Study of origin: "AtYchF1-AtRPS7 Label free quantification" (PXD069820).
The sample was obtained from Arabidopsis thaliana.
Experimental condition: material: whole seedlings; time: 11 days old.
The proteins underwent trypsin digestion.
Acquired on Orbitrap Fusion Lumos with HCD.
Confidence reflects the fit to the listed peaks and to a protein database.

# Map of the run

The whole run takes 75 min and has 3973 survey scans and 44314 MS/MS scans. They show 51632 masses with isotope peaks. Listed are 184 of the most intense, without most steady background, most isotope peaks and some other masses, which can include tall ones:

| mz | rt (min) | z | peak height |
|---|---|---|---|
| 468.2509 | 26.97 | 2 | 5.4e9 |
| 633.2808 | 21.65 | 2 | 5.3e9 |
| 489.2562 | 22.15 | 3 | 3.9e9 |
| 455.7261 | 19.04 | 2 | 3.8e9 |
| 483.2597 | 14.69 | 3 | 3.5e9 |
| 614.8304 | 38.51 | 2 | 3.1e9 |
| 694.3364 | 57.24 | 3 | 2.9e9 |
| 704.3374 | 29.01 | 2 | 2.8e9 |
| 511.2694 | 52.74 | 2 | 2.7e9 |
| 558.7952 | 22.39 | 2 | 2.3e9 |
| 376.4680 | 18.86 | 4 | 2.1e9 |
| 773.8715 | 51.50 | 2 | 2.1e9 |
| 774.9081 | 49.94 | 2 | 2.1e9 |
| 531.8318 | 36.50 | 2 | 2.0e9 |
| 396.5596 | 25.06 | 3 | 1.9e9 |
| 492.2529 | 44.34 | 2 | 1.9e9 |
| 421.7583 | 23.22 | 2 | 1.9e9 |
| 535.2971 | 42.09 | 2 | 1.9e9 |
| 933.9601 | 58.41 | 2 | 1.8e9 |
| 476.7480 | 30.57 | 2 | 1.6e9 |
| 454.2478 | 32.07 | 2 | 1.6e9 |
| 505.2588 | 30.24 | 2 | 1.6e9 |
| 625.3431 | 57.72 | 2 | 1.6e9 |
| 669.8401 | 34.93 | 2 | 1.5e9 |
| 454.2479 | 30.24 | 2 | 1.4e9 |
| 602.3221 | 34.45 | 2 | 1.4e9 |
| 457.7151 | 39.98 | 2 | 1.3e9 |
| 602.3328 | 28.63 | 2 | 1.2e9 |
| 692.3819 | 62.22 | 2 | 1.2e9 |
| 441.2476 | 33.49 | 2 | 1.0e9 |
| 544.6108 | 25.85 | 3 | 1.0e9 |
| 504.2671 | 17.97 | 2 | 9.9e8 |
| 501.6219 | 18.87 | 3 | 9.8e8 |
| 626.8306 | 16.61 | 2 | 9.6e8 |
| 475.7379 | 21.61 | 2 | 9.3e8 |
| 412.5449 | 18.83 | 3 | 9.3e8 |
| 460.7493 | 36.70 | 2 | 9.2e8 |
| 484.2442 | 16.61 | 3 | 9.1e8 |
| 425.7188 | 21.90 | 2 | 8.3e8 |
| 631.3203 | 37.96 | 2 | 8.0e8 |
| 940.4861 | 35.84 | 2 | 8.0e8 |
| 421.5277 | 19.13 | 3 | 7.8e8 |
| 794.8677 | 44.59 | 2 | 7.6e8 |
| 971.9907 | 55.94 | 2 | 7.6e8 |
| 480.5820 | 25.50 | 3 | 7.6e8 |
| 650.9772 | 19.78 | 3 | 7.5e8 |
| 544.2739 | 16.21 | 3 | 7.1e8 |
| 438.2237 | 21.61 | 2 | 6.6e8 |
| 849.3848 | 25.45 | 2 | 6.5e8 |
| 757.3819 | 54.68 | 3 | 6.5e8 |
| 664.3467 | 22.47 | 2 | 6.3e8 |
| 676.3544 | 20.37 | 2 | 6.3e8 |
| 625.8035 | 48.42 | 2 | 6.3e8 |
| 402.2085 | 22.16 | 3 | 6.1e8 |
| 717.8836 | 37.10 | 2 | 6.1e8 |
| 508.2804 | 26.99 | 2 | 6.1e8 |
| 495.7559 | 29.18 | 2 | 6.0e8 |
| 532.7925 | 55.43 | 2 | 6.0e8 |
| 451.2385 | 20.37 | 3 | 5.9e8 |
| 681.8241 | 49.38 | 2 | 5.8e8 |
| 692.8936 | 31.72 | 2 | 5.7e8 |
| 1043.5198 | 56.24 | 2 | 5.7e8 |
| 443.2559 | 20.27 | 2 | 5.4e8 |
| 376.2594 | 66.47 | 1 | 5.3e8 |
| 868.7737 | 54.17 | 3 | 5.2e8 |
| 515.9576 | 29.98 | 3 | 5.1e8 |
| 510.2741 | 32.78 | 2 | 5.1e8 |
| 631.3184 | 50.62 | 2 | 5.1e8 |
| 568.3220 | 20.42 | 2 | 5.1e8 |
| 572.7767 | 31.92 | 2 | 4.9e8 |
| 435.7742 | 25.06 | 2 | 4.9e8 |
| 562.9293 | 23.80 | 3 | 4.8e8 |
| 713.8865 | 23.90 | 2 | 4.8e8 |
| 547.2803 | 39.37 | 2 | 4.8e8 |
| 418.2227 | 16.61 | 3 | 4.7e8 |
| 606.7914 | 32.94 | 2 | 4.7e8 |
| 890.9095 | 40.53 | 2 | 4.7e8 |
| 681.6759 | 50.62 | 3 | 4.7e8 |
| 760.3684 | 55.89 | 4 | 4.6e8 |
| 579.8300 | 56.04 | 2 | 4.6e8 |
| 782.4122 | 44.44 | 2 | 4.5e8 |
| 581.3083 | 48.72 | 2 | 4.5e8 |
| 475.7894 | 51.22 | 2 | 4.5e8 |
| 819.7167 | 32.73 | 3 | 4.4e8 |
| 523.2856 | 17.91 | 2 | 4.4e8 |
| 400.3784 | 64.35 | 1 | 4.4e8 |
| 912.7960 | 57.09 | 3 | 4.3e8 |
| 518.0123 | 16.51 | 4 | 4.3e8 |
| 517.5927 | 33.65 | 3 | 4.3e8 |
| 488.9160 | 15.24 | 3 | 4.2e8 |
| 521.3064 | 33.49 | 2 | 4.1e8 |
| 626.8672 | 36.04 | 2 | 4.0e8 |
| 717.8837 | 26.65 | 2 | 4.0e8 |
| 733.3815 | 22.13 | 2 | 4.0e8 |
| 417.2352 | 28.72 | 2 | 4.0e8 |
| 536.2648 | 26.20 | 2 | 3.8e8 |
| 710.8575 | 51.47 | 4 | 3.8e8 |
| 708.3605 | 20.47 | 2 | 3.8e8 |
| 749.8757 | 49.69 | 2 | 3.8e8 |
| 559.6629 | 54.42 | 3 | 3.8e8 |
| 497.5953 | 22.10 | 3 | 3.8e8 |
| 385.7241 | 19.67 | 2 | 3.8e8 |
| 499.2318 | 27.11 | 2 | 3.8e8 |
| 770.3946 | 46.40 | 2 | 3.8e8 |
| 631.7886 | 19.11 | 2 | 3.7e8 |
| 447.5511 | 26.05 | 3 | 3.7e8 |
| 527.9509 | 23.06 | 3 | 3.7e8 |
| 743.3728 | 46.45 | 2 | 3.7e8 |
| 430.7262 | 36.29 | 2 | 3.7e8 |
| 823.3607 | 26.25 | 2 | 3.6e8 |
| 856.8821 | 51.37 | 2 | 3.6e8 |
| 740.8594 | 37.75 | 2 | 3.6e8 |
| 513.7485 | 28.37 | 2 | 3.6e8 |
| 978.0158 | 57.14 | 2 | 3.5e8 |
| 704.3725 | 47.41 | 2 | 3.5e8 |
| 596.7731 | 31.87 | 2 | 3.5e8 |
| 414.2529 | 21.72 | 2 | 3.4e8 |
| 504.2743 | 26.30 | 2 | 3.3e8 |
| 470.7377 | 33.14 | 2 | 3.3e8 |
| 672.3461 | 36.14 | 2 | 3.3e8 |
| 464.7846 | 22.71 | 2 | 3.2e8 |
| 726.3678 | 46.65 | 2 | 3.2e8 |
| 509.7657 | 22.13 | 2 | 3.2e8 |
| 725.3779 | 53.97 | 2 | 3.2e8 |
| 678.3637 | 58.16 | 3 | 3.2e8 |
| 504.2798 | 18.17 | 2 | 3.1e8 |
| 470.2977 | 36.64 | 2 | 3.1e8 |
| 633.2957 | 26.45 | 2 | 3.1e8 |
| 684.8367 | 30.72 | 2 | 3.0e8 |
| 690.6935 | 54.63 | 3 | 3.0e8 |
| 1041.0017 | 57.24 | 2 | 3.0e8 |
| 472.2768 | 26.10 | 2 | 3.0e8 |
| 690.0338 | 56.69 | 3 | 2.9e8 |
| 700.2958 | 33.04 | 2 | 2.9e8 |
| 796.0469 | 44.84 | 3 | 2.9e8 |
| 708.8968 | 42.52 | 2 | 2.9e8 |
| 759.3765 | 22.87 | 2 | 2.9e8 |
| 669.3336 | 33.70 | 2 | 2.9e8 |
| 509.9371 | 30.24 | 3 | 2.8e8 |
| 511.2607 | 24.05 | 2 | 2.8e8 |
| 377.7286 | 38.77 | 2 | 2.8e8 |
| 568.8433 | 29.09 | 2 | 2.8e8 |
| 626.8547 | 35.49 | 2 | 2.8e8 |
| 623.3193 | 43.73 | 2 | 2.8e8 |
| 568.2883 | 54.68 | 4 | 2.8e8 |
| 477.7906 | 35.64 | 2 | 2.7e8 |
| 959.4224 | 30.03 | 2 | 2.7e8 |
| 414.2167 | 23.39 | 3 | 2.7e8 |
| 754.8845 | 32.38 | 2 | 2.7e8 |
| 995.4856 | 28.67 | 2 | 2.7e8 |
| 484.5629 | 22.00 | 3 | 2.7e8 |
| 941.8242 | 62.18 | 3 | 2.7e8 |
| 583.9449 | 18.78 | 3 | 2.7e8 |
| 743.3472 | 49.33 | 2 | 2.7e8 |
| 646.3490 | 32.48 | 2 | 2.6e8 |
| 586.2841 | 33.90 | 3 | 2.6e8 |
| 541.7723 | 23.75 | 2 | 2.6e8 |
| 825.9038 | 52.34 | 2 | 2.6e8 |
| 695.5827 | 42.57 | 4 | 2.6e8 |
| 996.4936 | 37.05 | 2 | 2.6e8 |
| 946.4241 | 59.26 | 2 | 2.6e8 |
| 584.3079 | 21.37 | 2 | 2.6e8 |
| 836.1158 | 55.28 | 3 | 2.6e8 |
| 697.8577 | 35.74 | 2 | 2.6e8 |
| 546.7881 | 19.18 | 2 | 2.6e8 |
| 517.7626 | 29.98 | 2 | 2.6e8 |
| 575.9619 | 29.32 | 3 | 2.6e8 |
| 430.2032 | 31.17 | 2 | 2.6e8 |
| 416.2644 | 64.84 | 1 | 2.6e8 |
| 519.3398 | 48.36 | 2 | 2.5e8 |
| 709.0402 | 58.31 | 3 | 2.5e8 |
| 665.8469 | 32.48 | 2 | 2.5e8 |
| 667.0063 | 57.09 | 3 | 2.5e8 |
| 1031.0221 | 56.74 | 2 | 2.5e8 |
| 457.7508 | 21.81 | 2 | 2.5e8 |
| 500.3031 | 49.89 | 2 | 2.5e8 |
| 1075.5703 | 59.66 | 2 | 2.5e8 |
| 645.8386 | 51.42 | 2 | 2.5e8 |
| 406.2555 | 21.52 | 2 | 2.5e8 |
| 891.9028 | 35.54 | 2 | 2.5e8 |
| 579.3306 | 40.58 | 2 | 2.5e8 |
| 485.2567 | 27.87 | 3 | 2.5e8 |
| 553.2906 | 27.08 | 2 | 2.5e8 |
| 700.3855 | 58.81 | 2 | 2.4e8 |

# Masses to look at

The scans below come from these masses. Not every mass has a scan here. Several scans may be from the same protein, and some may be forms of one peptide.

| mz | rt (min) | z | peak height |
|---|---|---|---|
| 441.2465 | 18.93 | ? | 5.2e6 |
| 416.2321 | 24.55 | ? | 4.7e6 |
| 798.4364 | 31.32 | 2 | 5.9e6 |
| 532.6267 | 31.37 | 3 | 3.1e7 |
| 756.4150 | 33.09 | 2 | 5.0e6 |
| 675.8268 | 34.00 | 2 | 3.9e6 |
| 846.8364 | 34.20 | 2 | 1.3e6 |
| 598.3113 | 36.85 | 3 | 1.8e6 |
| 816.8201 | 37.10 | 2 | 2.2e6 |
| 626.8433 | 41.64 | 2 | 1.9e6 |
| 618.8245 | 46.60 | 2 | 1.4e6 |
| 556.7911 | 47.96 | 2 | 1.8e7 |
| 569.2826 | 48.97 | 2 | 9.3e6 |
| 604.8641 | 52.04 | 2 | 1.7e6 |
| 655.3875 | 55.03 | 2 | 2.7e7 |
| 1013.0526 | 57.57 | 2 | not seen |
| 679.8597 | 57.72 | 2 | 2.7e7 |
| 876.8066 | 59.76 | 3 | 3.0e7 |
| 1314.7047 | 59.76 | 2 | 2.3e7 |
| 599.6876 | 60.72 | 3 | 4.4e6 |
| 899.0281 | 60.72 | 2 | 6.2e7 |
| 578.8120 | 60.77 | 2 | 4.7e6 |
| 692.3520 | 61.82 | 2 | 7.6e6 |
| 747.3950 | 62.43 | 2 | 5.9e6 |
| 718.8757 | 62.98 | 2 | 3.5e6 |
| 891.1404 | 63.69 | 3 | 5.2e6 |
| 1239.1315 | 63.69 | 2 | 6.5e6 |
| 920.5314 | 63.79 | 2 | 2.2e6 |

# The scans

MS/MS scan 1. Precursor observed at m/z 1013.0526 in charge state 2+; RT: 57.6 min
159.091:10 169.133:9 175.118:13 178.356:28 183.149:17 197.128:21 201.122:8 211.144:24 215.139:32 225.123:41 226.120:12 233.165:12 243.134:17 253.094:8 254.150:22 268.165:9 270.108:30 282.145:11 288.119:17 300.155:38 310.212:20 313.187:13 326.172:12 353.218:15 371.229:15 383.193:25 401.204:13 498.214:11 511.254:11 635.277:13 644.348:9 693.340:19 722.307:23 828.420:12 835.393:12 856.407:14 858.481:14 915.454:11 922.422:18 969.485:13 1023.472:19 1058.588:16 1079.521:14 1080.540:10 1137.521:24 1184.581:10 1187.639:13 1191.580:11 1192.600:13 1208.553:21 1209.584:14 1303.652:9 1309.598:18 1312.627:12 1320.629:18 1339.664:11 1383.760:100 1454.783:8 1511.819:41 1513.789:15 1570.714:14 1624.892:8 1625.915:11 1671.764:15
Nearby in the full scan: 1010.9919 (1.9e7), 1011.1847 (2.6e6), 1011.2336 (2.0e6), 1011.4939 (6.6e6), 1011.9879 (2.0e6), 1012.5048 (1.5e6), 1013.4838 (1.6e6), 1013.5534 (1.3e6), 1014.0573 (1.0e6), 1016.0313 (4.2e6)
Ion assignments:
- y1, 175.118
- y5, 644.348
- y7, 858.481
- y9, 1058.588
- y10, 1187.639
- y12, 1383.760
- y14, 1511.819
- y15, 1624.892
- b3, 288.119
- b4, 401.204
- b3-H2O, 270.108
- b4-H2O, 383.193
- int(GAP), 226.120
- int(APV), 268.165
- int(PVE), 326.172
Best hit: DATLLGAPVESLTLNQQVR
ID confidence: 0.99

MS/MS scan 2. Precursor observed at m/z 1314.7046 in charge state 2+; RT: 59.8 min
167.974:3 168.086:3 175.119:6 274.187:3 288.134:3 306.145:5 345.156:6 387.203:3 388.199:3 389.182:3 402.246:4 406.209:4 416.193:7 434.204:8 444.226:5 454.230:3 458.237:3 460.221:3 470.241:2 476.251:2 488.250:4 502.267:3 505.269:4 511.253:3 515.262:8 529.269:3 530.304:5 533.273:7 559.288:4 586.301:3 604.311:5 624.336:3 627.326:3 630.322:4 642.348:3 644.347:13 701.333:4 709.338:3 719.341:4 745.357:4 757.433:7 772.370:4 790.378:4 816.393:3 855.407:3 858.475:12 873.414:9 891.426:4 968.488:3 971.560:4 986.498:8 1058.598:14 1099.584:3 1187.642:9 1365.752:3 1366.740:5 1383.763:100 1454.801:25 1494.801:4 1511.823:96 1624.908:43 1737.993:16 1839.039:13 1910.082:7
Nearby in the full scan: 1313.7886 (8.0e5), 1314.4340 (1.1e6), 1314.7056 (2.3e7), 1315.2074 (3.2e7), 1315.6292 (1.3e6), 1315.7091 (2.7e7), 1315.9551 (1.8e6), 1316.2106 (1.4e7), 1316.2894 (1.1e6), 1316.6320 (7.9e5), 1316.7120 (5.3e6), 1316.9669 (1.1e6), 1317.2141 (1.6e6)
Compared with scan 1, this peptide measures about 603.30 Da heavier. The peaks in common include that scan's y1, y5, y7, y9, y10, y12, y14 and y15. Shifted by that mass: scan 1's b3 to 891.426 (b10 here).
Ion assignments:
- y1, 175.119
- y2, 274.187
- y3, 402.246
- y4, 530.304
- y5, 644.347
- y6, 757.433
- y7, 858.475
- y8, 971.560
- y9, 1058.598
- y10, 1187.642
- y12, 1383.763
- y13, 1454.801
- y14, 1511.823
- y15, 1624.908
- y16, 1737.993
- y17, 1839.039
- y18, 1910.082
- b5, 434.204
- b6, 533.273
- b7, 604.311
- b8, 719.341
- b9, 790.378
- b10, 891.426
- y5-NH3, 627.326
- y12-H2O, 1365.752
- y12-NH3, 1366.740
- y14-NH3, 1494.801
- b4-H2O, 345.156
- b5-H2O, 416.193
- b6-H2O, 515.262
- b7-H2O, 586.301
- b8-H2O, 701.333
- b9-H2O, 772.370
- b10-H2O, 873.414
- b11-H2O, 986.498
- b12-H2O, 1099.584
- a5, 406.209
- int(ASF-H2O), 288.134
- int(ASF), 306.145
- int(NQQV), 470.241
Best hit: GASFAVADATLLGAPVESLTLNQQVR
ID confidence: 0.99

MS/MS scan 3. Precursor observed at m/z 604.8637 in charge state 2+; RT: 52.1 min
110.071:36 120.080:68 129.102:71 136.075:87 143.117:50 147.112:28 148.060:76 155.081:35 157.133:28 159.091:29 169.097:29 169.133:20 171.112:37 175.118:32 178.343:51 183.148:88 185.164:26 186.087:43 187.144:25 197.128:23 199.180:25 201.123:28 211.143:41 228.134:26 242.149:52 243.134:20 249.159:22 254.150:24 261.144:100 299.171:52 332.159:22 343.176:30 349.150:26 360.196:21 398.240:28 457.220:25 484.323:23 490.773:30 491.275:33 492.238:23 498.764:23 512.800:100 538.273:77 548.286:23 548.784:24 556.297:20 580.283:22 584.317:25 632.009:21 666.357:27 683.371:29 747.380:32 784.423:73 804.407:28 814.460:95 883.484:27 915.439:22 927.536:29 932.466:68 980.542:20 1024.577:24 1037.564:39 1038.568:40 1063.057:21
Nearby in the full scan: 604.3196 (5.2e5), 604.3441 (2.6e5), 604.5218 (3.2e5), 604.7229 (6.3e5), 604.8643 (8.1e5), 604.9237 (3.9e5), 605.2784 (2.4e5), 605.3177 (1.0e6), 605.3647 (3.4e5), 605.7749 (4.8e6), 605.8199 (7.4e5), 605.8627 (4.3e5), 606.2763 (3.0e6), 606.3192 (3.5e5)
Ion assignments:
- y1, 175.118
- y4, 484.323
- y7, 814.460
- y8, 927.536
- y9, 1024.577
- y9++, 512.800
- a2, 157.133
Best hit: LAPLGC[+57.0215]LPIVR
ID confidence: 0.85
Close rivals: another sequence or form [0.15]

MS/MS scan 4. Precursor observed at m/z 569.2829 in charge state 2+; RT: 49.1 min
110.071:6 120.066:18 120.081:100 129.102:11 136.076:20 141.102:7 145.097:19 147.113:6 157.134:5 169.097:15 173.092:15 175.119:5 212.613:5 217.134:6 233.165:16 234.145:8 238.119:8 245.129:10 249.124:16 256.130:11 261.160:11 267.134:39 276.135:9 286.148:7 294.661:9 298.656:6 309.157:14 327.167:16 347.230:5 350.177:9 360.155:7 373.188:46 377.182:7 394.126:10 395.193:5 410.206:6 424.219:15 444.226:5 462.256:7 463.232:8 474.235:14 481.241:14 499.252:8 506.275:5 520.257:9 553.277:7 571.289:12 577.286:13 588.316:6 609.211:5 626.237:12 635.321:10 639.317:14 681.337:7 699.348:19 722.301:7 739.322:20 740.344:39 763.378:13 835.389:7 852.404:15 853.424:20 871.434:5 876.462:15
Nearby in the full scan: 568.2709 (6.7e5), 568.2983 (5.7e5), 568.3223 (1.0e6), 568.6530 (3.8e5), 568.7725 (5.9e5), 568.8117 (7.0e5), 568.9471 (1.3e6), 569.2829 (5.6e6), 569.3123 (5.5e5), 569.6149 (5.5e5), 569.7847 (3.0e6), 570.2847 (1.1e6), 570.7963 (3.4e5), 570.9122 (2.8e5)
Ion assignments:
- y1, 120.066
- y2, 267.134
- y3, 395.193
- y5, 639.317
- b2, 173.092
- b6, 499.252
- b9, 871.434
- y2-H2O, 249.124
- y3-H2O, 377.182
- b5-H2O, 410.206
- b6-H2O, 481.241
- b9-H2O, 853.424
- a2, 145.097
- int(PAS-H2O), 238.119
- int(PAS), 256.130
- int(APAS), 327.167
- int(PFQ), 373.188
- int(PASAP), 424.219
- int(APFQ), 444.226
- int(PFQF), 520.257
- int(PASAPF), 571.289
- F immonium, 120.081
Best hit: TAPASAPFQFT
ID confidence: 0.99

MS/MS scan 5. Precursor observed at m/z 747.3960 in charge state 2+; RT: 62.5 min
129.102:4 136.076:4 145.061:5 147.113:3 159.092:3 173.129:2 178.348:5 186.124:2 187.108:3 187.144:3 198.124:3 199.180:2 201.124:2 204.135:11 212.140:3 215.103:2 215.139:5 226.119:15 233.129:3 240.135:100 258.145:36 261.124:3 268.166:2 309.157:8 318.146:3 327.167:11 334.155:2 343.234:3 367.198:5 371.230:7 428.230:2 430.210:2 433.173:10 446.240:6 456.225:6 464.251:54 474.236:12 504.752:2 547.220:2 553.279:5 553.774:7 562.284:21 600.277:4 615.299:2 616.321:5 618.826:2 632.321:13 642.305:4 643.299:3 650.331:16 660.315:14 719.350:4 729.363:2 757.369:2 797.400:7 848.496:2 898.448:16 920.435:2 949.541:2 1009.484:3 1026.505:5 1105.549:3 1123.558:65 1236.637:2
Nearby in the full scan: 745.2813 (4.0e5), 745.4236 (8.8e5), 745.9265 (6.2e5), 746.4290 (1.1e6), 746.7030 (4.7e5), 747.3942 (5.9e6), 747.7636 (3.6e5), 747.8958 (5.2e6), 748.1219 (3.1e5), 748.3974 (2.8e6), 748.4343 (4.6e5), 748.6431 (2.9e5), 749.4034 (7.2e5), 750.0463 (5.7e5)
Ion assignments:
- y1, 147.113
- y2, 204.135
- y3, 367.198
- y4, 464.251
- y5, 650.331
- y6, 797.400
- y7, 898.448
- y8, 1026.505
- y9, 1123.558
- y9++, 562.284
- y10, 1236.637
- y10++, 618.826
- b1, 145.061
- b2, 258.145
- b3, 371.230
- y1-H2O, 129.102
- y2-H2O, 186.124
- y2-NH3, 187.108
- y4-H2O, 446.240
- y8-NH3, 1009.484
- y8-H2O++, 504.752
- y9-H2O, 1105.549
- y9-H2O++, 553.279
- y9-NH3++, 553.774
- b2-H2O, 240.135
- a3, 343.234
- int(PQ-CO), 198.124
- int(PQ), 226.119
- int(PY-CO), 233.129
- int(PY), 261.124
- int(PQT-H2O), 309.157
- int(PYG), 318.146
- int(PQT), 327.167
- int(FW), 334.155
- int(PQTF), 474.236
- int(PQTFW), 660.315
- int(PQTFWP), 757.369
- Y immonium, 136.076
- W immonium, 159.092
Best hit: [+43.0058]-TLLPQTFWPYGK
ID confidence: 0.90

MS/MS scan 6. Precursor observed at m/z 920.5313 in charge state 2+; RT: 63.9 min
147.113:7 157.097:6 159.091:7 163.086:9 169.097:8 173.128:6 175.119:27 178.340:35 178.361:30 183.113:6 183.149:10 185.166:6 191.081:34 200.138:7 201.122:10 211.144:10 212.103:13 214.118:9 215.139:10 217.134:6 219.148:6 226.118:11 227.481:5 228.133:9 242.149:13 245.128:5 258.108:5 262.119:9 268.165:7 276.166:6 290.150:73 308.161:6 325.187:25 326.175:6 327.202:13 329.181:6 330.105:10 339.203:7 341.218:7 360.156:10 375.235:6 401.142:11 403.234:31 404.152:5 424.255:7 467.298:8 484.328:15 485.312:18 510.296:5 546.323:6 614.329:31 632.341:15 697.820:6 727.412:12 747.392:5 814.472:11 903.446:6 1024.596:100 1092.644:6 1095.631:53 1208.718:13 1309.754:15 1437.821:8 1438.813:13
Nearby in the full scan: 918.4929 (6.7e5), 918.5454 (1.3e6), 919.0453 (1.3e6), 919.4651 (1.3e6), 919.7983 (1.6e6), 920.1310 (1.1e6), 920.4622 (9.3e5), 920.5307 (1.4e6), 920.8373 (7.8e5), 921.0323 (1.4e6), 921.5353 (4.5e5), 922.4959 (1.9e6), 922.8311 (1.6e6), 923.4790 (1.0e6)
Against scan 3, this peptide measures about 631.34 Da heavier. Recurring here: scan 3's y1, y4 and y9.
Ion assignments:
- y1, 175.119
- y4, 484.328
- y9, 1024.596
- y10, 1095.631
- y11, 1208.718
- y12, 1309.754
- y13, 1437.821
- b1, 191.081
- b2, 290.150
- b3, 403.234
- b5, 632.341
- y4-NH3, 467.298
- b5-H2O, 614.329
- b6-H2O, 727.412
- a1, 163.086
- a3, 375.235
- int(AP), 169.097
- int(PL-CO), 183.149
- int(PL), 211.144
- int(TL), 215.139
- int(IQ), 242.149
- int(PLG), 268.165
- int(APLG), 339.203
- int(VIQ), 341.218
- y13 isotope, 1438.813
Best hit: [+43.0058]-FVIQTLAPLGC[+57.0215]LPIVR
ID confidence: 0.85
Close rivals: another sequence or form [0.15]

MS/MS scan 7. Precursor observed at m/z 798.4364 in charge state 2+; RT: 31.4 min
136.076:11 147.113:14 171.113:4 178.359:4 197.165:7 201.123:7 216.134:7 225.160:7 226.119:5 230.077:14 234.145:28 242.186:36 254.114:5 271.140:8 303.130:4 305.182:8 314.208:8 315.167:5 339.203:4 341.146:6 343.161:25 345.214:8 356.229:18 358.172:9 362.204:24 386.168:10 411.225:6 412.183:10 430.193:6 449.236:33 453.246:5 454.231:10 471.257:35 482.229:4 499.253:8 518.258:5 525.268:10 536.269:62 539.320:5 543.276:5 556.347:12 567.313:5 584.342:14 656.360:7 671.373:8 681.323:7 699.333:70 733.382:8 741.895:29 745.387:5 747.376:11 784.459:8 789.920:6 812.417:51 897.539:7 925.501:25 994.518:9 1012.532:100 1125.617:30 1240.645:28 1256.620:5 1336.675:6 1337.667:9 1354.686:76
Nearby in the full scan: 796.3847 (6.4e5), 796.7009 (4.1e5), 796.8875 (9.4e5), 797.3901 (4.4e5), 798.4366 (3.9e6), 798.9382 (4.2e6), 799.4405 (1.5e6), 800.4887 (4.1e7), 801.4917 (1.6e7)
Ion assignments:
- y1, 147.113
- y2, 234.145
- y3, 305.182
- y4, 362.204
- y5, 449.236
- y6, 536.269
- y7, 699.333
- y8, 812.417
- y9, 925.501
- y10, 1012.532
- y11, 1125.617
- y12, 1240.645
- y13, 1354.686
- y14++, 741.895
- b2, 242.186
- b3, 356.229
- b4, 471.257
- b5, 584.342
- b6, 671.373
- b7, 784.459
- b8, 897.539
- y2-H2O, 216.134
- y6-H2O, 518.258
- y7-H2O, 681.323
- y10-H2O, 994.518
- y13-H2O, 1336.675
- y13-NH3, 1337.667
- y14-NH3++, 733.382
- b2-NH3, 225.160
- b3-NH3, 339.203
- b4-H2O, 453.246
- b4-NH3, 454.231
- b5-NH3, 567.313
- a5, 556.347
- parent-NH3++, 789.920
- int(IS), 201.123
- int(ND), 230.077
- int(SSGA), 303.130
- int(ISL), 314.208
- int(NDI), 343.161
- int(KND), 358.172
- int(NDIS), 430.193
- Y immonium, 136.076
Best hit: LKNDISLLYSSGASK
ID confidence: 0.99

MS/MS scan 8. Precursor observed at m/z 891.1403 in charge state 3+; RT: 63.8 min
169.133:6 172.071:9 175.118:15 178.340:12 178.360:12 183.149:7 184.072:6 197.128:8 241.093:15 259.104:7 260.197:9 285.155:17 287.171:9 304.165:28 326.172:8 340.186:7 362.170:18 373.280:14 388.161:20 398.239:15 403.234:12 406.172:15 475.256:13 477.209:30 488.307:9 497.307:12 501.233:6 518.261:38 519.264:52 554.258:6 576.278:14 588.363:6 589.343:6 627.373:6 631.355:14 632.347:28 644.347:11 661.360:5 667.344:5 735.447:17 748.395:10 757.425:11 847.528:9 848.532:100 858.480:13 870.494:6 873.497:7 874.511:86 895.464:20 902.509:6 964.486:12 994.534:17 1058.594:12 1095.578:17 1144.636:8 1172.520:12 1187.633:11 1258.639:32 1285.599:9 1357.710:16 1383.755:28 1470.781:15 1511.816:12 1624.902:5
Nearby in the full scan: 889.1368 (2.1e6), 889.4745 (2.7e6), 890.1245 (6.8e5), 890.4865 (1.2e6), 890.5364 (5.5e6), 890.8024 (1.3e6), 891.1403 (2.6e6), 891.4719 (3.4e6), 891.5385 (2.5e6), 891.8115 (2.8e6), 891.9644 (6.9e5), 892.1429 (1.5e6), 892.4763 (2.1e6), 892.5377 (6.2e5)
Relative to scan 2, the neutral mass is about 43.00 Da heavier. The peaks in common include scan 2's y5, y6, y7, y9, y10, y12, y14 and y15. Moved by the same mass: that scan's b5 to 477.209, b6 to 576.278.
Ion assignments:
- y1, 175.118
- y5, 644.347
- y6, 757.425
- y7, 858.480
- y9, 1058.594
- y10, 1187.633
- y12, 1383.755
- y14, 1511.816
- y15, 1624.902
- b2, 172.071
- b3, 259.104
- b4, 406.172
- b5, 477.209
- b6, 576.278
- b3-H2O, 241.093
- b4-H2O, 388.161
- int(PVE), 326.172
Best hit: [+43.0058]-GASFAVADATLLGAPVESLTLNQQVR
ID confidence: 0.90

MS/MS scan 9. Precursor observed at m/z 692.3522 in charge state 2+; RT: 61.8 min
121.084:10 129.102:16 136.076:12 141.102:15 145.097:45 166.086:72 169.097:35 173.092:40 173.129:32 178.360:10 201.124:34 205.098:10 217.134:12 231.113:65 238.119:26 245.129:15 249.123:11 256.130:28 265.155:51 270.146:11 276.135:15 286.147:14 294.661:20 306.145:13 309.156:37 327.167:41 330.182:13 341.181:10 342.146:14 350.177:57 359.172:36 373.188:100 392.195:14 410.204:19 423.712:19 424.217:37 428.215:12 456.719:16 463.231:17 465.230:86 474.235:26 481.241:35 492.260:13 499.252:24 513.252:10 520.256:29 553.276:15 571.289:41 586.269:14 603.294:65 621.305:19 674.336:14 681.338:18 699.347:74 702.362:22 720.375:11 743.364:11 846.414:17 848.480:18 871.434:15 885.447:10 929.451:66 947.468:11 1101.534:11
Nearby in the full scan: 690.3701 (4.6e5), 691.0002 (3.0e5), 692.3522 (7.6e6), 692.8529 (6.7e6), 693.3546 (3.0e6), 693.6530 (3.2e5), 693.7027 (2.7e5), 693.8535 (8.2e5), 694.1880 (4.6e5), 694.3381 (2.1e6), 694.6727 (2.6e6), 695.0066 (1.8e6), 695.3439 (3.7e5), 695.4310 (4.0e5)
Against scan 4, the neutral mass is about 246.14 Da heavier. Shared peaks include that scan's b2, b6 and b9. Moved by the same mass: that scan's y5 to 885.447 (y7 here).
Ion assignments:
- y1, 166.086
- y2, 265.155
- y7, 885.447
- b2, 173.092
- b3, 270.146
- b4, 341.181
- b5, 428.215
- b6, 499.252
- b9, 871.434
- b5-H2O, 410.204
- b6-H2O, 481.241
- b11-H2O, 1101.534
- a2, 145.097
- int(PAS-H2O), 238.119
- int(PAS), 256.130
- int(APAS), 327.167
- int(PFQ), 373.188
- int(PASAP), 424.217
- int(PFQF), 520.256
- int(PASAPF), 571.289
- int(PFQFT), 621.305
- int(PFQFTV), 720.375
Best hit: TAPASAPFQFTVF
ID confidence: 0.99

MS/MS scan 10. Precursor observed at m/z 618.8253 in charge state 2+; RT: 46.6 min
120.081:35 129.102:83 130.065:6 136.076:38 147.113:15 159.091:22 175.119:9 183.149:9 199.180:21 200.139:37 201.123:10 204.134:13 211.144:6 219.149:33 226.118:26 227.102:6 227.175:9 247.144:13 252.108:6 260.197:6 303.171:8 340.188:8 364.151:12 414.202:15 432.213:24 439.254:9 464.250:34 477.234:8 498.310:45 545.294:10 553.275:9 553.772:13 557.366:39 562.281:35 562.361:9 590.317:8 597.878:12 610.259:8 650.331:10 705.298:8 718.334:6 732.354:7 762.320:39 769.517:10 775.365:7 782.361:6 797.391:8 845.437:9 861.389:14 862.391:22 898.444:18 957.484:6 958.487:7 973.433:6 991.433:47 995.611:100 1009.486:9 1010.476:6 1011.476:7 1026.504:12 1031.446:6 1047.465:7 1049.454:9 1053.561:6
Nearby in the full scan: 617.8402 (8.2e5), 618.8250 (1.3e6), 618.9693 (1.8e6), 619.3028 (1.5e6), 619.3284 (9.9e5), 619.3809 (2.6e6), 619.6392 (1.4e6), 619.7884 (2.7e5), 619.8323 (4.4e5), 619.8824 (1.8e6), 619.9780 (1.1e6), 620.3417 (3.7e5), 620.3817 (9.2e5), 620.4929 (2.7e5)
Against scan 5, the neutral mass is about 257.14 Da lighter. Shared peaks include that scan's y1, y2, y4, y5, y6, y7, y8 and y9++.
Ion assignments:
- y1, 147.113
- y2, 204.134
- y4, 464.250
- y5, 650.331
- y6, 797.391
- y7, 898.444
- y8, 1026.504
- y9++, 562.281
- b2, 211.144
- y1-H2O, 129.102
- y8-NH3, 1009.486
- y9-H2O++, 553.275
- y9-NH3++, 553.772
- a2, 183.149
- F immonium, 120.081
- Y immonium, 136.076
- W immonium, 159.091
Best hit: LPQTFWPYGK
ID confidence: 0.99

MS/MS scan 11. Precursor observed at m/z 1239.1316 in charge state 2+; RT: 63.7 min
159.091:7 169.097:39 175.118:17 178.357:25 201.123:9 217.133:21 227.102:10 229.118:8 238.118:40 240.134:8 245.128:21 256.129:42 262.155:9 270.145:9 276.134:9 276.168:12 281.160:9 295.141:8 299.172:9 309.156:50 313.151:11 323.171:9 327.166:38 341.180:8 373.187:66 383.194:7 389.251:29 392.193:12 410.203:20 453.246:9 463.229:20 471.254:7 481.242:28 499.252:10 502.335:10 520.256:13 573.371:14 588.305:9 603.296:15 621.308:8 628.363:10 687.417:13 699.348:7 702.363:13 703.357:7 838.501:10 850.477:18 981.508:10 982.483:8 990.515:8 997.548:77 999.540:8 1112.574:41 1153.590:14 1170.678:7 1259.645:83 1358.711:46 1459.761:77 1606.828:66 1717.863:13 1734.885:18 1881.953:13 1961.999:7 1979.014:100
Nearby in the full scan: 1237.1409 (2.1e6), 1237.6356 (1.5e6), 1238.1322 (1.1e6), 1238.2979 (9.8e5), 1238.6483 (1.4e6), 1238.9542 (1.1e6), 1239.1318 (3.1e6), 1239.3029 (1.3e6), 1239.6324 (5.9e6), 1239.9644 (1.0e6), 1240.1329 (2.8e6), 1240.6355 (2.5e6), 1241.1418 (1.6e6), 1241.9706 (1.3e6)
Compared with scan 9, this peptide measures about 1093.56 Da heavier. Recurring here: that scan's b3, b4 and b6. Moved by the same mass: that scan's y1 to 1259.645 (y10 here), y2 to 1358.711 (y11 here), y7 to 1979.014 (y16 here).
Ion assignments:
- y1, 175.118
- y2, 276.168
- y3, 389.251
- y4, 502.335
- y5, 573.371
- y6, 687.417
- y7, 850.477
- y8, 997.548
- y9, 1112.574
- y10, 1259.645
- y11, 1358.711
- y12, 1459.761
- y13, 1606.828
- y14, 1734.885
- y15, 1881.953
- y16, 1979.014
- b3, 270.145
- b4, 341.180
- b6, 499.252
- y14-NH3, 1717.863
- b4-H2O, 323.171
- b5-H2O, 410.203
- b6-H2O, 481.242
- a6, 471.254
- int(AP), 169.097
- int(TV), 201.123
- int(PF-CO), 217.133
- int(PAS-H2O), 238.118
- int(APA), 240.134
- int(PF), 245.128
- int(PAS), 256.129
- int(FQ), 276.134
- int(NAI), 299.172
- int(APAS), 327.166
- int(PFQ), 373.187
- int(PFQF), 520.256
- int(PFQFT), 621.308
Best hit: TAPASAPFQFTVFDFYNAILTR
ID confidence: 0.99

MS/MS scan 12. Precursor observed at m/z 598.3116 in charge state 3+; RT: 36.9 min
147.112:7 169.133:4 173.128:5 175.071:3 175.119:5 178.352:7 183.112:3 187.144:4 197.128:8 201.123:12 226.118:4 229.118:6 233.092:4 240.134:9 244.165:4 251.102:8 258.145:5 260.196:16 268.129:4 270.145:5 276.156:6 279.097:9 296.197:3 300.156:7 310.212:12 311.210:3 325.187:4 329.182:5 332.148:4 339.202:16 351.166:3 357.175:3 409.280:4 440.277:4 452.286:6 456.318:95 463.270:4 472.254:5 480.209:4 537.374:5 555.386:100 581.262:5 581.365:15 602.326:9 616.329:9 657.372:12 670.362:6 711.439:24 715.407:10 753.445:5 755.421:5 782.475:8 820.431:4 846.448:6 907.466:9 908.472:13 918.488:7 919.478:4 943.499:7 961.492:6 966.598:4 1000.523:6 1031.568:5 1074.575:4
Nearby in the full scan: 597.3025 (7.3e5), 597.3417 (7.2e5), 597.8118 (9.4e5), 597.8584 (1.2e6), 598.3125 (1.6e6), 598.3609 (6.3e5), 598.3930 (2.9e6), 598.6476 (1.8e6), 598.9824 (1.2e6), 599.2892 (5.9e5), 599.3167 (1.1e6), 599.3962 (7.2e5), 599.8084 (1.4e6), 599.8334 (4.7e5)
Ion assignments:
- y1, 175.119
- y5, 602.326
- y6, 715.407
- y7, 846.448
- y8, 943.499
- y8++, 472.254
- y9, 1000.523
- b5-NH3++, 332.148
Best hit: [+43.0058]-QHNEKIGPMLNELAR
ID confidence: 0.35
Close rivals: another sequence or form [0.65]

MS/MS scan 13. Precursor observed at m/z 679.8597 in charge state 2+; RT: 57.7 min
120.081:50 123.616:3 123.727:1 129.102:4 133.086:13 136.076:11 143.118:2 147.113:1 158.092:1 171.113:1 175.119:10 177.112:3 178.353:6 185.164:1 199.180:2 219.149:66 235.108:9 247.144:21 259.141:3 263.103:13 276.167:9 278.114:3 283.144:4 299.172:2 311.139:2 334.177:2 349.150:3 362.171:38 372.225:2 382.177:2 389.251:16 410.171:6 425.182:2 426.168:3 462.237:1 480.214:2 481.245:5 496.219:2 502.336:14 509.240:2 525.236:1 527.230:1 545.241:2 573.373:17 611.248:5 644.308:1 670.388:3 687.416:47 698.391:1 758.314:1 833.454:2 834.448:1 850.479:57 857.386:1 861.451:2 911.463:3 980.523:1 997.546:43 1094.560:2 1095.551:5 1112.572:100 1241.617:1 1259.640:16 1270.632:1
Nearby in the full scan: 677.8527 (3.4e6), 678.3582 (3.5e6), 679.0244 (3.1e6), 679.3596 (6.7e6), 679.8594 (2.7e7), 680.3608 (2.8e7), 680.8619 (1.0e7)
Against scan 11, the neutral mass is about 1118.54 Da lighter. Shared peaks include that scan's y3, y4, y5, y6, y7, y8, y9 and y10.
Ion assignments:
- y1, 175.119
- y2, 276.167
- y3, 389.251
- y4, 502.336
- y5, 573.373
- y6, 687.416
- y7, 850.479
- y8, 997.546
- y9, 1112.572
- y10, 1259.640
- b2, 247.144
- b3, 362.171
- b4, 509.240
- b7, 857.386
- y1-NH3, 158.092
- y2-NH3, 259.141
- y3-NH3, 372.225
- y6-NH3, 670.388
- y7-NH3, 833.454
- y8-NH3, 980.523
- y9-H2O, 1094.560
- y9-NH3, 1095.551
- a2, 219.149
- a3, 334.177
- a4, 481.245
- int(FD-CO), 235.108
- int(FD), 263.103
- int(YN), 278.114
- int(FY-CO), 283.144
- int(NAI), 299.172
- int(FY), 311.139
- int(YNA), 349.150
- int(FDF), 410.171
- int(FYN), 425.182
- int(DFY), 426.168
- int(YNAI), 462.237
- int(FYNA), 496.219
- F immonium, 120.081
- Y immonium, 136.076
Best hit: VFDFYNAILTR
ID confidence: 0.99

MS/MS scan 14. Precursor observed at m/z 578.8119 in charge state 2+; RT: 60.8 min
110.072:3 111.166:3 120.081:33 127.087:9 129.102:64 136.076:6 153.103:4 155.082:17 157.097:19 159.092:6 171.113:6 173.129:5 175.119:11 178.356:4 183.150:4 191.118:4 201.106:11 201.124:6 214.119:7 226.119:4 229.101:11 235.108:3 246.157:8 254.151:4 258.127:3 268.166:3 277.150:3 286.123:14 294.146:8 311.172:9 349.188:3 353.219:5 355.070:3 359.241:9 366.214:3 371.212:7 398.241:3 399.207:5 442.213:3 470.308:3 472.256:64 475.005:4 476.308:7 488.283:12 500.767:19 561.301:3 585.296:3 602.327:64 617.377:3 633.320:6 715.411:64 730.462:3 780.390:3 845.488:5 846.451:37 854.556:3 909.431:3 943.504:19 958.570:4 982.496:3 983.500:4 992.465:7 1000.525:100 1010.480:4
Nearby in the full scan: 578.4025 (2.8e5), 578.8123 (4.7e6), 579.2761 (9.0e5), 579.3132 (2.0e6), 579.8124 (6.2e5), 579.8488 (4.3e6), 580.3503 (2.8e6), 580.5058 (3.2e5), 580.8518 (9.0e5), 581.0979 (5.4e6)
Ion assignments:
- y1, 175.119
- y2, 246.157
- y3, 359.241
- y4, 488.283
- y5, 602.327
- y6, 715.411
- y7, 846.451
- y8, 943.504
- y8++, 472.256
- y9, 1000.525
- y9++, 500.767
- b1, 157.097
- b2, 214.119
- b3, 311.172
- b4, 442.213
- b9, 982.496
- y5-NH3, 585.296
- y9-NH3, 983.500
- a1, 129.102
- int(GP-CO), 127.087
- int(GP), 155.082
- int(PM-CO), 201.106
- int(PM), 229.101
- int(GPM), 286.123
- int(GPML), 399.207
Best hit: [+43.0058]-IGPMLNELAR
ID confidence: 0.85
Close rivals: another sequence or form [0.15]

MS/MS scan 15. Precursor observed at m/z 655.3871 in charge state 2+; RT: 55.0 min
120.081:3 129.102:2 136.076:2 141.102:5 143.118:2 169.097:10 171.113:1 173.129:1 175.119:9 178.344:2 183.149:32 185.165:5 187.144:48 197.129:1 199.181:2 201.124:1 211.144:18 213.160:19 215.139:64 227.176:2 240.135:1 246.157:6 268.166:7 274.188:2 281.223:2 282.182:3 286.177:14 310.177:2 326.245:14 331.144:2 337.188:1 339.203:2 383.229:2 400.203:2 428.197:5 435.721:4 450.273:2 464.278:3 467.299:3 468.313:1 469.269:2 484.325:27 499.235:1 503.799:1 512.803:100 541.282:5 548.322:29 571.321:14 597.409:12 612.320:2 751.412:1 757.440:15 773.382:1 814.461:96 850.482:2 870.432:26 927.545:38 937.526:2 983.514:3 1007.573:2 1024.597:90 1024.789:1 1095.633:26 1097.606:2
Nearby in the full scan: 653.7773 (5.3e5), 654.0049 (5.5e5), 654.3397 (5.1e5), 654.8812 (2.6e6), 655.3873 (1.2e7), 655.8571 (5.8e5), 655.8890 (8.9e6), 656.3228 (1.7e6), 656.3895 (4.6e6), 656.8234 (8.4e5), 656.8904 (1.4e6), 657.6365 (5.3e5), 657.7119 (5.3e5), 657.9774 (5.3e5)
Relative to scan 3, this peptide measures about 101.05 Da heavier. The peaks in common include that scan's y1, y4, y7, y8, y9 and y9++.
Ion assignments:
- y1, 175.119
- y2, 274.188
- y4, 484.325
- y5, 597.409
- y6, 757.440
- y7, 814.461
- y8, 927.545
- y8++, 464.278
- y9, 1024.597
- y9++, 512.803
- y10, 1095.633
- y10++, 548.322
- b2, 215.139
- b3, 286.177
- b4, 383.229
- y4-NH3, 467.299
- y9-NH3, 1007.573
- b2-H2O, 197.129
- b3-H2O, 268.166
- a2, 187.144
- int(AP-CO), 141.102
- int(LG-CO), 143.118
- int(AP), 169.097
- int(LG), 171.113
- int(PL-CO), 183.149
- int(IV-CO), 185.165
- int(PL), 211.144
- int(IV), 213.160
- int(LAP), 282.182
- int(LGC[+57.0215]), 331.144
- int(APLG), 339.203
- int(PLGC[+57.0215]), 428.197
- int(PLGC[+57.0215]L), 541.282
Best hit: TLAPLGC[+57.0215]LPIVR
ID confidence: 0.99

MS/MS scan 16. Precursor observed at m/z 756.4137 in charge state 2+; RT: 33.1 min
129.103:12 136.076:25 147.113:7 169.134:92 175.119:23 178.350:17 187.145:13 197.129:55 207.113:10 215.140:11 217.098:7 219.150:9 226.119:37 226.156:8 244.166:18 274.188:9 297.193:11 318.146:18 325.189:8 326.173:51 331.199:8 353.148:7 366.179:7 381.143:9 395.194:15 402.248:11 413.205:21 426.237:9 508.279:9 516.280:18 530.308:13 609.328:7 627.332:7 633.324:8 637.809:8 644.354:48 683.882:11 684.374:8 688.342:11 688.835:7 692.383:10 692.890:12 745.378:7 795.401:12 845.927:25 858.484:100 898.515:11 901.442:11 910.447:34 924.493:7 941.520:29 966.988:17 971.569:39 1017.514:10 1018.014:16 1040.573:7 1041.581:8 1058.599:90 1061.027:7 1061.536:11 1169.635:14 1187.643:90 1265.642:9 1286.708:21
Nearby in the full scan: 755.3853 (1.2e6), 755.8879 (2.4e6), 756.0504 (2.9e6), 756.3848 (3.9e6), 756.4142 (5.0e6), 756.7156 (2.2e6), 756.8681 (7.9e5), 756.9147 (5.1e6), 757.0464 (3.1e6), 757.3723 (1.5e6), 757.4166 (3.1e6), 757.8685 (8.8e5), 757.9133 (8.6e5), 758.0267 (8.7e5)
Relative to scan 1, this peptide measures about 513.28 Da lighter. Recurring here: scan 1's y1, y5, y7, y9 and y10.
Ion assignments:
- y1, 175.119
- y2, 274.188
- y3, 402.248
- y4, 530.308
- y5, 644.354
- y7, 858.484
- y8, 971.569
- y9, 1058.599
- y10, 1187.643
- y11, 1286.708
- y12++, 692.383
- b3, 226.119
- b4, 325.189
- y9-NH3, 1041.581
- y10-H2O, 1169.635
- a4, 297.193
- int(PV-CO), 169.134
- int(LT-CO), 187.145
- int(PV), 197.129
- int(LT), 215.140
- int(PVE), 326.173
- int(PVES), 413.205
- y12++ isotope, 692.890
Best hit: GAPVESLTLNQQVR
ID confidence: 0.99

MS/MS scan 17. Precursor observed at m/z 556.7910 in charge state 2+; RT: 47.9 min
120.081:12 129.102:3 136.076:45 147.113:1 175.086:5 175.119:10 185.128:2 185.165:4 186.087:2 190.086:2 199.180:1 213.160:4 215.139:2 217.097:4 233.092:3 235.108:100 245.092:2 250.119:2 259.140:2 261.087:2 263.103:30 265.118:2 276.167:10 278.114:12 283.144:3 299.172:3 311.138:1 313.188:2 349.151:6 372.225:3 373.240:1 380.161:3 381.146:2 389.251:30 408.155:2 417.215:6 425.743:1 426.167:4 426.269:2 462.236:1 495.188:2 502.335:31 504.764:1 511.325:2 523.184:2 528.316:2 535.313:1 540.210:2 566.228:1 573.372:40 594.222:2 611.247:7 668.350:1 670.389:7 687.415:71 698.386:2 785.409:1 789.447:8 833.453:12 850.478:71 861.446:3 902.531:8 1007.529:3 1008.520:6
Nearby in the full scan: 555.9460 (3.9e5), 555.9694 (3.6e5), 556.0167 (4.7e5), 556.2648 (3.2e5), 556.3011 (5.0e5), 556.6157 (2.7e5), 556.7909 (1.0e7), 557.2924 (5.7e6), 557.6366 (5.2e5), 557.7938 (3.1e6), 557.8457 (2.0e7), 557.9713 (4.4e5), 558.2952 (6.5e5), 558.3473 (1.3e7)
Relative to scan 13, this peptide measures about 246.14 Da lighter. Shared peaks include that scan's y1, y2, y3, y4, y5, y6 and y7. Shifted by that mass: scan 13's b4 to 263.103 (b2 here), b7 to 611.247 (b5 here).
Ion assignments:
- y1, 175.119
- y2, 276.167
- y3, 389.251
- y4, 502.335
- y5, 573.372
- y6, 687.415
- y7, 850.478
- y7++, 425.743
- b2, 263.103
- b3, 426.167
- b4, 540.210
- b5, 611.247
- y2-NH3, 259.140
- y3-NH3, 372.225
- y6-NH3, 670.389
- y7-NH3, 833.453
- b2-H2O, 245.092
- b3-H2O, 408.155
- b4-NH3, 523.184
- b5-NH3, 594.222
- a2, 235.108
- int(AI), 185.128
- int(NA), 186.087
- int(LT), 215.139
- int(YN-CO), 250.119
- int(YN), 278.114
- int(FY-CO), 283.144
- int(NAI), 299.172
- int(FY), 311.138
- int(YNA), 349.151
- int(YNAI), 462.236
- F immonium, 120.081
- Y immonium, 136.076
Best hit: DFYNAILTR
ID confidence: 0.99

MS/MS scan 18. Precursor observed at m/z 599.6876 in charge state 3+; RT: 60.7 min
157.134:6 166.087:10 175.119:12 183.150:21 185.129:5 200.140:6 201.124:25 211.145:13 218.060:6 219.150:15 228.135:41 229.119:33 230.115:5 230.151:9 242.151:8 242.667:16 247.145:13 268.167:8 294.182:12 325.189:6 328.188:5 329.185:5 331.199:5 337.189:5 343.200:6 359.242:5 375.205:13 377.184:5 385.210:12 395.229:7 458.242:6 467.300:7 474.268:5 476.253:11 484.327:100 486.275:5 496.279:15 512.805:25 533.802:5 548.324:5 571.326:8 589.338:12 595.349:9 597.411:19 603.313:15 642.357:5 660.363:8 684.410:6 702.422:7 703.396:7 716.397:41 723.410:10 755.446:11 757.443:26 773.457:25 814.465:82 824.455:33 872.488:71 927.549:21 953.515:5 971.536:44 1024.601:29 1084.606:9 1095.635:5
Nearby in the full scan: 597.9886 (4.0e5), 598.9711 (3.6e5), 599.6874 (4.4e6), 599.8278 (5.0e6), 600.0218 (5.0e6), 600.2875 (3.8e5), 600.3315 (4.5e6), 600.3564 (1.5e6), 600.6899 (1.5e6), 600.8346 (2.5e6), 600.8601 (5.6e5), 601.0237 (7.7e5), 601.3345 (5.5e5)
Relative to scan 6, this peptide measures about 43.01 Da lighter. Recurring here: scan 6's y1, y4, y9 and y10. Moved by the same mass: that scan's b2 to 247.145, b5 to 589.338.
Ion assignments:
- y1, 175.119
- y4, 484.327
- y4++, 242.667
- y5, 597.411
- y6, 757.443
- y7, 814.465
- y8, 927.549
- y9, 1024.601
- y9++, 512.805
- y10, 1095.635
- y10++, 548.324
- b2, 247.145
- b5, 589.338
- b6, 702.422
- b7, 773.457
- y4-NH3, 467.300
- b5-H2O, 571.326
- b6-H2O, 684.410
- b7-H2O, 755.446
- a2, 219.150
- int(LA-CO), 157.134
- int(PL-CO), 183.150
- int(LA), 185.129
- int(PL), 211.145
- int(GC[+57.0215]), 218.060
- int(QT), 230.115
- int(IQ), 242.151
- int(PLG), 268.167
- int(IQT-H2O), 325.189
- int(IQT), 343.200
Best hit: FVIQTLAPLGC[+57.0215]LPIVR
ID confidence: 0.99
Likely interfering peptide: DLVGVLEDAIR, 2+, precursor 600.34. Ions: b2 229.119, b3 328.188, y3 359.242, b4 385.210, y4 474.268, y5 603.313, y6 716.397, y8 872.488

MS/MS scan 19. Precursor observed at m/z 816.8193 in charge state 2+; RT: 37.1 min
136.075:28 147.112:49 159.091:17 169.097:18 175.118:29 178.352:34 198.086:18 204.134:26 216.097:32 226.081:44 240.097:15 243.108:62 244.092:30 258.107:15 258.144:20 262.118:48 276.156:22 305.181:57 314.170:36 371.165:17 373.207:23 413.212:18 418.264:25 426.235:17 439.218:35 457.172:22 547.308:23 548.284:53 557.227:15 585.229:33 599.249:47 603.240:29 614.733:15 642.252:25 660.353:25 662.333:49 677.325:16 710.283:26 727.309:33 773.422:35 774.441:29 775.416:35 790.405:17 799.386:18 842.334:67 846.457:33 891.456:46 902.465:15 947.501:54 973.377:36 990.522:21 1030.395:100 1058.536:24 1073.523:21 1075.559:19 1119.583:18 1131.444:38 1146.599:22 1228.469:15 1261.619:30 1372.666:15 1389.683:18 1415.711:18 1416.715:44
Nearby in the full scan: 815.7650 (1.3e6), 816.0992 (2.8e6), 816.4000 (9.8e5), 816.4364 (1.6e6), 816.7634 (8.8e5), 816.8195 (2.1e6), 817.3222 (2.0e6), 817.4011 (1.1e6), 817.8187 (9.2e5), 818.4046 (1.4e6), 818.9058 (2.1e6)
Ion assignments:
- y1, 147.112
- y2, 276.156
- y3, 439.218
- y4, 599.249
- y5, 727.309
- y6, 842.334
- y7, 973.377
- y8, 1030.395
- y9, 1131.444
- b5, 603.240
- y2-H2O, 258.144
- y5-NH3, 710.283
- y10-NH3, 1228.469
- y10-NH3++, 614.733
- b5-H2O, 585.229
- b6-H2O, 642.252
- Y immonium, 136.075
Best hit: [-17.0265]-QEFNTGMDQC[+57.0215]YEK
ID confidence: 0.99
Likely interfering peptide: NQQDAQTAIDEITGK, 2+, precursor 816.40. Ions: y2 204.134, b2 243.108, y3 305.181, b3 371.165, y4 418.264, y5 547.308, b5 557.227, y6 662.333, y7 775.416, y8 846.457, y9 947.501, y10 1075.559, y11 1146.599, y12 1261.619, y13 1389.683

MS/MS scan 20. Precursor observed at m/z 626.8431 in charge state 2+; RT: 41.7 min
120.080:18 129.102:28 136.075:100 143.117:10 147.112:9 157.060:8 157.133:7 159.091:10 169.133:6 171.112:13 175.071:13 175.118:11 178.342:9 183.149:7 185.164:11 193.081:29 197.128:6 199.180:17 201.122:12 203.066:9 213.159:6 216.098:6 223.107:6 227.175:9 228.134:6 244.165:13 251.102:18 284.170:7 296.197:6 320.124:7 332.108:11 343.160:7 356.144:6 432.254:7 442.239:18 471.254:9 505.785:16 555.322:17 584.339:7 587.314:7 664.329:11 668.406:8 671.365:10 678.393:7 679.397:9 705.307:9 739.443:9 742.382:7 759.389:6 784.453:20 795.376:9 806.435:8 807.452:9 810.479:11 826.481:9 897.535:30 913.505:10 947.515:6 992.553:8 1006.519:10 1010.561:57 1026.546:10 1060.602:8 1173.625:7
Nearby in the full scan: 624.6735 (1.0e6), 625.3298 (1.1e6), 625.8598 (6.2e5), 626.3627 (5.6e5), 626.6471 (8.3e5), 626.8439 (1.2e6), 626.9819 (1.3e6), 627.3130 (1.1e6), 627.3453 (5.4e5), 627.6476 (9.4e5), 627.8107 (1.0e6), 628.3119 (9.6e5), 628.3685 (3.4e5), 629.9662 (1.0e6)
Compared with scan 7, this peptide measures about 343.19 Da lighter. Shared peaks include that scan's b4, b5, b6, b7 and b8. Moved by the same mass: that scan's y6 to 193.081 (y2 here), y7 to 356.144 (y3 here).
Ion assignments:
- y2, 193.081
- y3, 356.144
- b4, 471.254
- b5, 584.339
- b6, 671.365
- b7, 784.453
- b8, 897.535
- b9, 1060.602
- y2-H2O, 175.071
- int(NDI), 343.160
- Y immonium, 136.075
Best hit: LKNDISLLYSS
ID confidence: 0.99

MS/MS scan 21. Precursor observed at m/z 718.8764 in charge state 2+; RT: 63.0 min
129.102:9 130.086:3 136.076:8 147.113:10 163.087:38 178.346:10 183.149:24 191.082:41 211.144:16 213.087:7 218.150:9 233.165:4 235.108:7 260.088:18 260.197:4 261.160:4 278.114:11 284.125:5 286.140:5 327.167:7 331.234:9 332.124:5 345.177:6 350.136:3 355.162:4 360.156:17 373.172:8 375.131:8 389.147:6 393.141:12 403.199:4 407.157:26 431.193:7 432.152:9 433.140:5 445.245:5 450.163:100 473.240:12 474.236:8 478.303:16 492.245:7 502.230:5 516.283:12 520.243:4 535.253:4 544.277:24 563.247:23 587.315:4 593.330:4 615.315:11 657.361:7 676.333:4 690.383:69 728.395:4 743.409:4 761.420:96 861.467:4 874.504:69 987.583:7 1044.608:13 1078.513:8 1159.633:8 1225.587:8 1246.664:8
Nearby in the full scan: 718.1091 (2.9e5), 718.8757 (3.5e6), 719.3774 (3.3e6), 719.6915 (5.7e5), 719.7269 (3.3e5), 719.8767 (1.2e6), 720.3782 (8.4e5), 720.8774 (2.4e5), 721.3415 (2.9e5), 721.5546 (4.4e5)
Ion assignments:
- y1, 147.113
- y2, 218.150
- y3, 331.234
- y4, 478.303
- y5, 593.330
- y6, 690.383
- y7, 761.420
- y8, 874.504
- y9, 987.583
- y10, 1044.608
- y11, 1159.633
- y12, 1246.664
- b1, 191.082
- b2, 278.114
- b3, 393.141
- b4, 450.163
- b5, 563.247
- b6, 676.333
- y1-H2O, 129.102
- y1-NH3, 130.086
- y7-H2O, 743.409
- b3-H2O, 375.131
- b4-H2O, 432.152
- a1, 163.087
- a5, 535.253
- int(PD), 213.087
- int(FL-CO), 233.165
- int(SDG), 260.088
- int(FL), 261.160
- int(APD), 284.125
- int(DGL), 286.140
- int(PDF), 360.156
- int(SDGL), 373.172
- int(APDF), 431.193
- int(PDFL), 473.240
- int(PDFLA), 544.277
Best hit: [+43.0058]-FSDGLIAPDFLAK
ID confidence: 0.90

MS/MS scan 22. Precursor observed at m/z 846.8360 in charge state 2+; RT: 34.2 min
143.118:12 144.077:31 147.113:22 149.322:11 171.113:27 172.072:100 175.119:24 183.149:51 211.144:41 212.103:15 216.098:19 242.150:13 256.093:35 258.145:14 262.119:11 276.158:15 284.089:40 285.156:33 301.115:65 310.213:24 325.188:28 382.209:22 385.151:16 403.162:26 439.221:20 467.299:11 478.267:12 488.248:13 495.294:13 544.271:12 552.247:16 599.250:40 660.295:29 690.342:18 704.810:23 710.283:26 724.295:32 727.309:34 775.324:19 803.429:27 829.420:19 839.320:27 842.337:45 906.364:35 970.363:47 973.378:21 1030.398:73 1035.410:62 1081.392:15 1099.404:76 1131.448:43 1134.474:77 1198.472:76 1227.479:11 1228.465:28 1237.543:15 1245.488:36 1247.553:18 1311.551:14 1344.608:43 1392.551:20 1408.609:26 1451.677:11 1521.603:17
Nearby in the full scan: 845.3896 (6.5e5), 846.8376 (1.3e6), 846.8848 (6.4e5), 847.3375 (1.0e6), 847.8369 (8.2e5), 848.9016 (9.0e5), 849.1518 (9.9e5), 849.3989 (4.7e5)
Relative to scan 19, the neutral mass is about 60.03 Da heavier. Recurring here: that scan's y2, y3, y4, y5, y6, y7, y8 and y9.
Ion assignments:
- y1, 147.113
- y2, 276.158
- y3, 439.221
- y4, 599.250
- y5, 727.309
- y6, 842.337
- y7, 973.378
- y8, 1030.398
- y9, 1131.448
- y10, 1245.488
- y11, 1392.551
- y12, 1521.603
- b1, 172.072
- b2, 301.115
- y2-H2O, 258.145
- y5-NH3, 710.283
- y10-H2O, 1227.479
- y10-NH3, 1228.465
- b2-NH3, 284.089
- a1, 144.077
Best hit: [+43.0058]-QEFNTGMDQC[+57.0215]YEK
ID confidence: 0.90

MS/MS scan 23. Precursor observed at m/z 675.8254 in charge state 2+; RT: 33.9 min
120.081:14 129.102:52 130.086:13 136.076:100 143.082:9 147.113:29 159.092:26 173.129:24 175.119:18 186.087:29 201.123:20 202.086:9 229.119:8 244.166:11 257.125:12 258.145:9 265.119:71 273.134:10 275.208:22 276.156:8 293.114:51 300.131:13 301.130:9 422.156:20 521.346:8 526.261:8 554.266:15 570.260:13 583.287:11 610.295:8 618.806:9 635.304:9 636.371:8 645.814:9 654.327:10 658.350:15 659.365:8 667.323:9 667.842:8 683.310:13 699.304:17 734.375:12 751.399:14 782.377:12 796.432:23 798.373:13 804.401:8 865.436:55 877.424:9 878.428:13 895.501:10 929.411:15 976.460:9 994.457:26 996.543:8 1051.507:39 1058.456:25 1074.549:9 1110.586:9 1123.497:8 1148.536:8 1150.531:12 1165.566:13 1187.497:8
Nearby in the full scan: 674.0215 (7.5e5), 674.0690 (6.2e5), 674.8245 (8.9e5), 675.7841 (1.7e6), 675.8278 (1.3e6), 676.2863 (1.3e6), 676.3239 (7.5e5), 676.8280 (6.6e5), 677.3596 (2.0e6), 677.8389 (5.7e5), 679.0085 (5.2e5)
Ion assignments:
- y1, 147.113
- y2, 275.208
- y4, 521.346
- y5, 636.371
- y6, 751.399
- y7, 865.436
- y8++, 526.261
- y9, 1165.566
- y9++, 583.287
- y10++, 618.806
- b2, 186.087
- b3, 300.131
- y1-H2O, 129.102
- y1-NH3, 130.086
- y6-NH3, 734.375
- y9-NH3, 1148.536
- y10-NH3++, 610.295
- F immonium, 120.081
- W immonium, 159.092
Best hit: [+43.0058]-AANWNDDFVKK
ID confidence: 0.85
Close rivals: another sequence or form [0.15]

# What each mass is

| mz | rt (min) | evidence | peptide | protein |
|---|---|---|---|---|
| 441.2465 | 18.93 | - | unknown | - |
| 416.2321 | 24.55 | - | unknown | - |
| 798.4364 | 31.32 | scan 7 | LKNDISLLYSSGASK | GLL23 |
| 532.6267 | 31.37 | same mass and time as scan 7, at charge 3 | LKNDISLLYSSGASK | GLL23 |
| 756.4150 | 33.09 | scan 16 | GAPVESLTLNQQVR | GLL23 |
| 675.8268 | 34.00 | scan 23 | [+43.0058]-AANWNDDFVKK | GLL23 |
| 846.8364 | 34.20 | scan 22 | [+43.0058]-QEFNTGMDQC[+57.0215]YEK | GLL23 |
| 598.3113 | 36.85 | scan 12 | [+43.0058]-QHNEKIGPMLNELAR (only a guess) | GLL23, if the peptide is right |
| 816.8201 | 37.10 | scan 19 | [-17.0265]-QEFNTGMDQC[+57.0215]YEK | GLL23 |
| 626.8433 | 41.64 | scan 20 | LKNDISLLYSS | GLL23 |
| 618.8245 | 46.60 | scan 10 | LPQTFWPYGK | GLL23 |
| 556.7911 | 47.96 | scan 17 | DFYNAILTR | GLL23 |
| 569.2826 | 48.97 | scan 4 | TAPASAPFQFT | GLL23 |
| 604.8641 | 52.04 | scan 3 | LAPLGC[+57.0215]LPIVR | GLL23 (or a close relative) |
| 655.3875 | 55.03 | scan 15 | TLAPLGC[+57.0215]LPIVR | GLL23 (or a close relative) |
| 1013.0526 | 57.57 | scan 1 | DATLLGAPVESLTLNQQVR | GLL23 |
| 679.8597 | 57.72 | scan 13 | VFDFYNAILTR | GLL23 |
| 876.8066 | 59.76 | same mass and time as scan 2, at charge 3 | GASFAVADATLLGAPVESLTLNQQVR | GLL23 |
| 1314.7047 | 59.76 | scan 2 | GASFAVADATLLGAPVESLTLNQQVR | GLL23 |
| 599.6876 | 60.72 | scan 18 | FVIQTLAPLGC[+57.0215]LPIVR | GLL23 (or a close relative) |
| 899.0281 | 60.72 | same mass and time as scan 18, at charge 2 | FVIQTLAPLGC[+57.0215]LPIVR | GLL23 (or a close relative) |
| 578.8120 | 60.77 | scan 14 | [+43.0058]-IGPMLNELAR | GLL23 |
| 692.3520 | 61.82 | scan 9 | TAPASAPFQFTVF | GLL23 |
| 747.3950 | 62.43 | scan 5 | [+43.0058]-TLLPQTFWPYGK | GLL23 |
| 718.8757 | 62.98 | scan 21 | [+43.0058]-FSDGLIAPDFLAK | GLL23 |
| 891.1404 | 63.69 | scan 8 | [+43.0058]-GASFAVADATLLGAPVESLTLNQQVR | GLL23 |
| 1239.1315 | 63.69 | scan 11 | TAPASAPFQFTVFDFYNAILTR | GLL23 |
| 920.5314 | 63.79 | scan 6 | [+43.0058]-FVIQTLAPLGC[+57.0215]LPIVR | GLL23 (or a close relative) |

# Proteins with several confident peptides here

- Scans 1, 2, 3, 4, 5, 6, 7, 8, 9, 10, 11, 13, 14, 15, 16, 17, 18, 19, 20, 21, 22 and 23: 19 peptides of Inactive GDSL esterase/lipase-like protein 23 (GLL23, Q8W4H8). These scans cover residues 56-67, 76-88, 109-134, 141-151, 189-232 and 244-275 of its 386 residues. 3 of the peptides could also come from a close relative. Scan 12 may belong here too.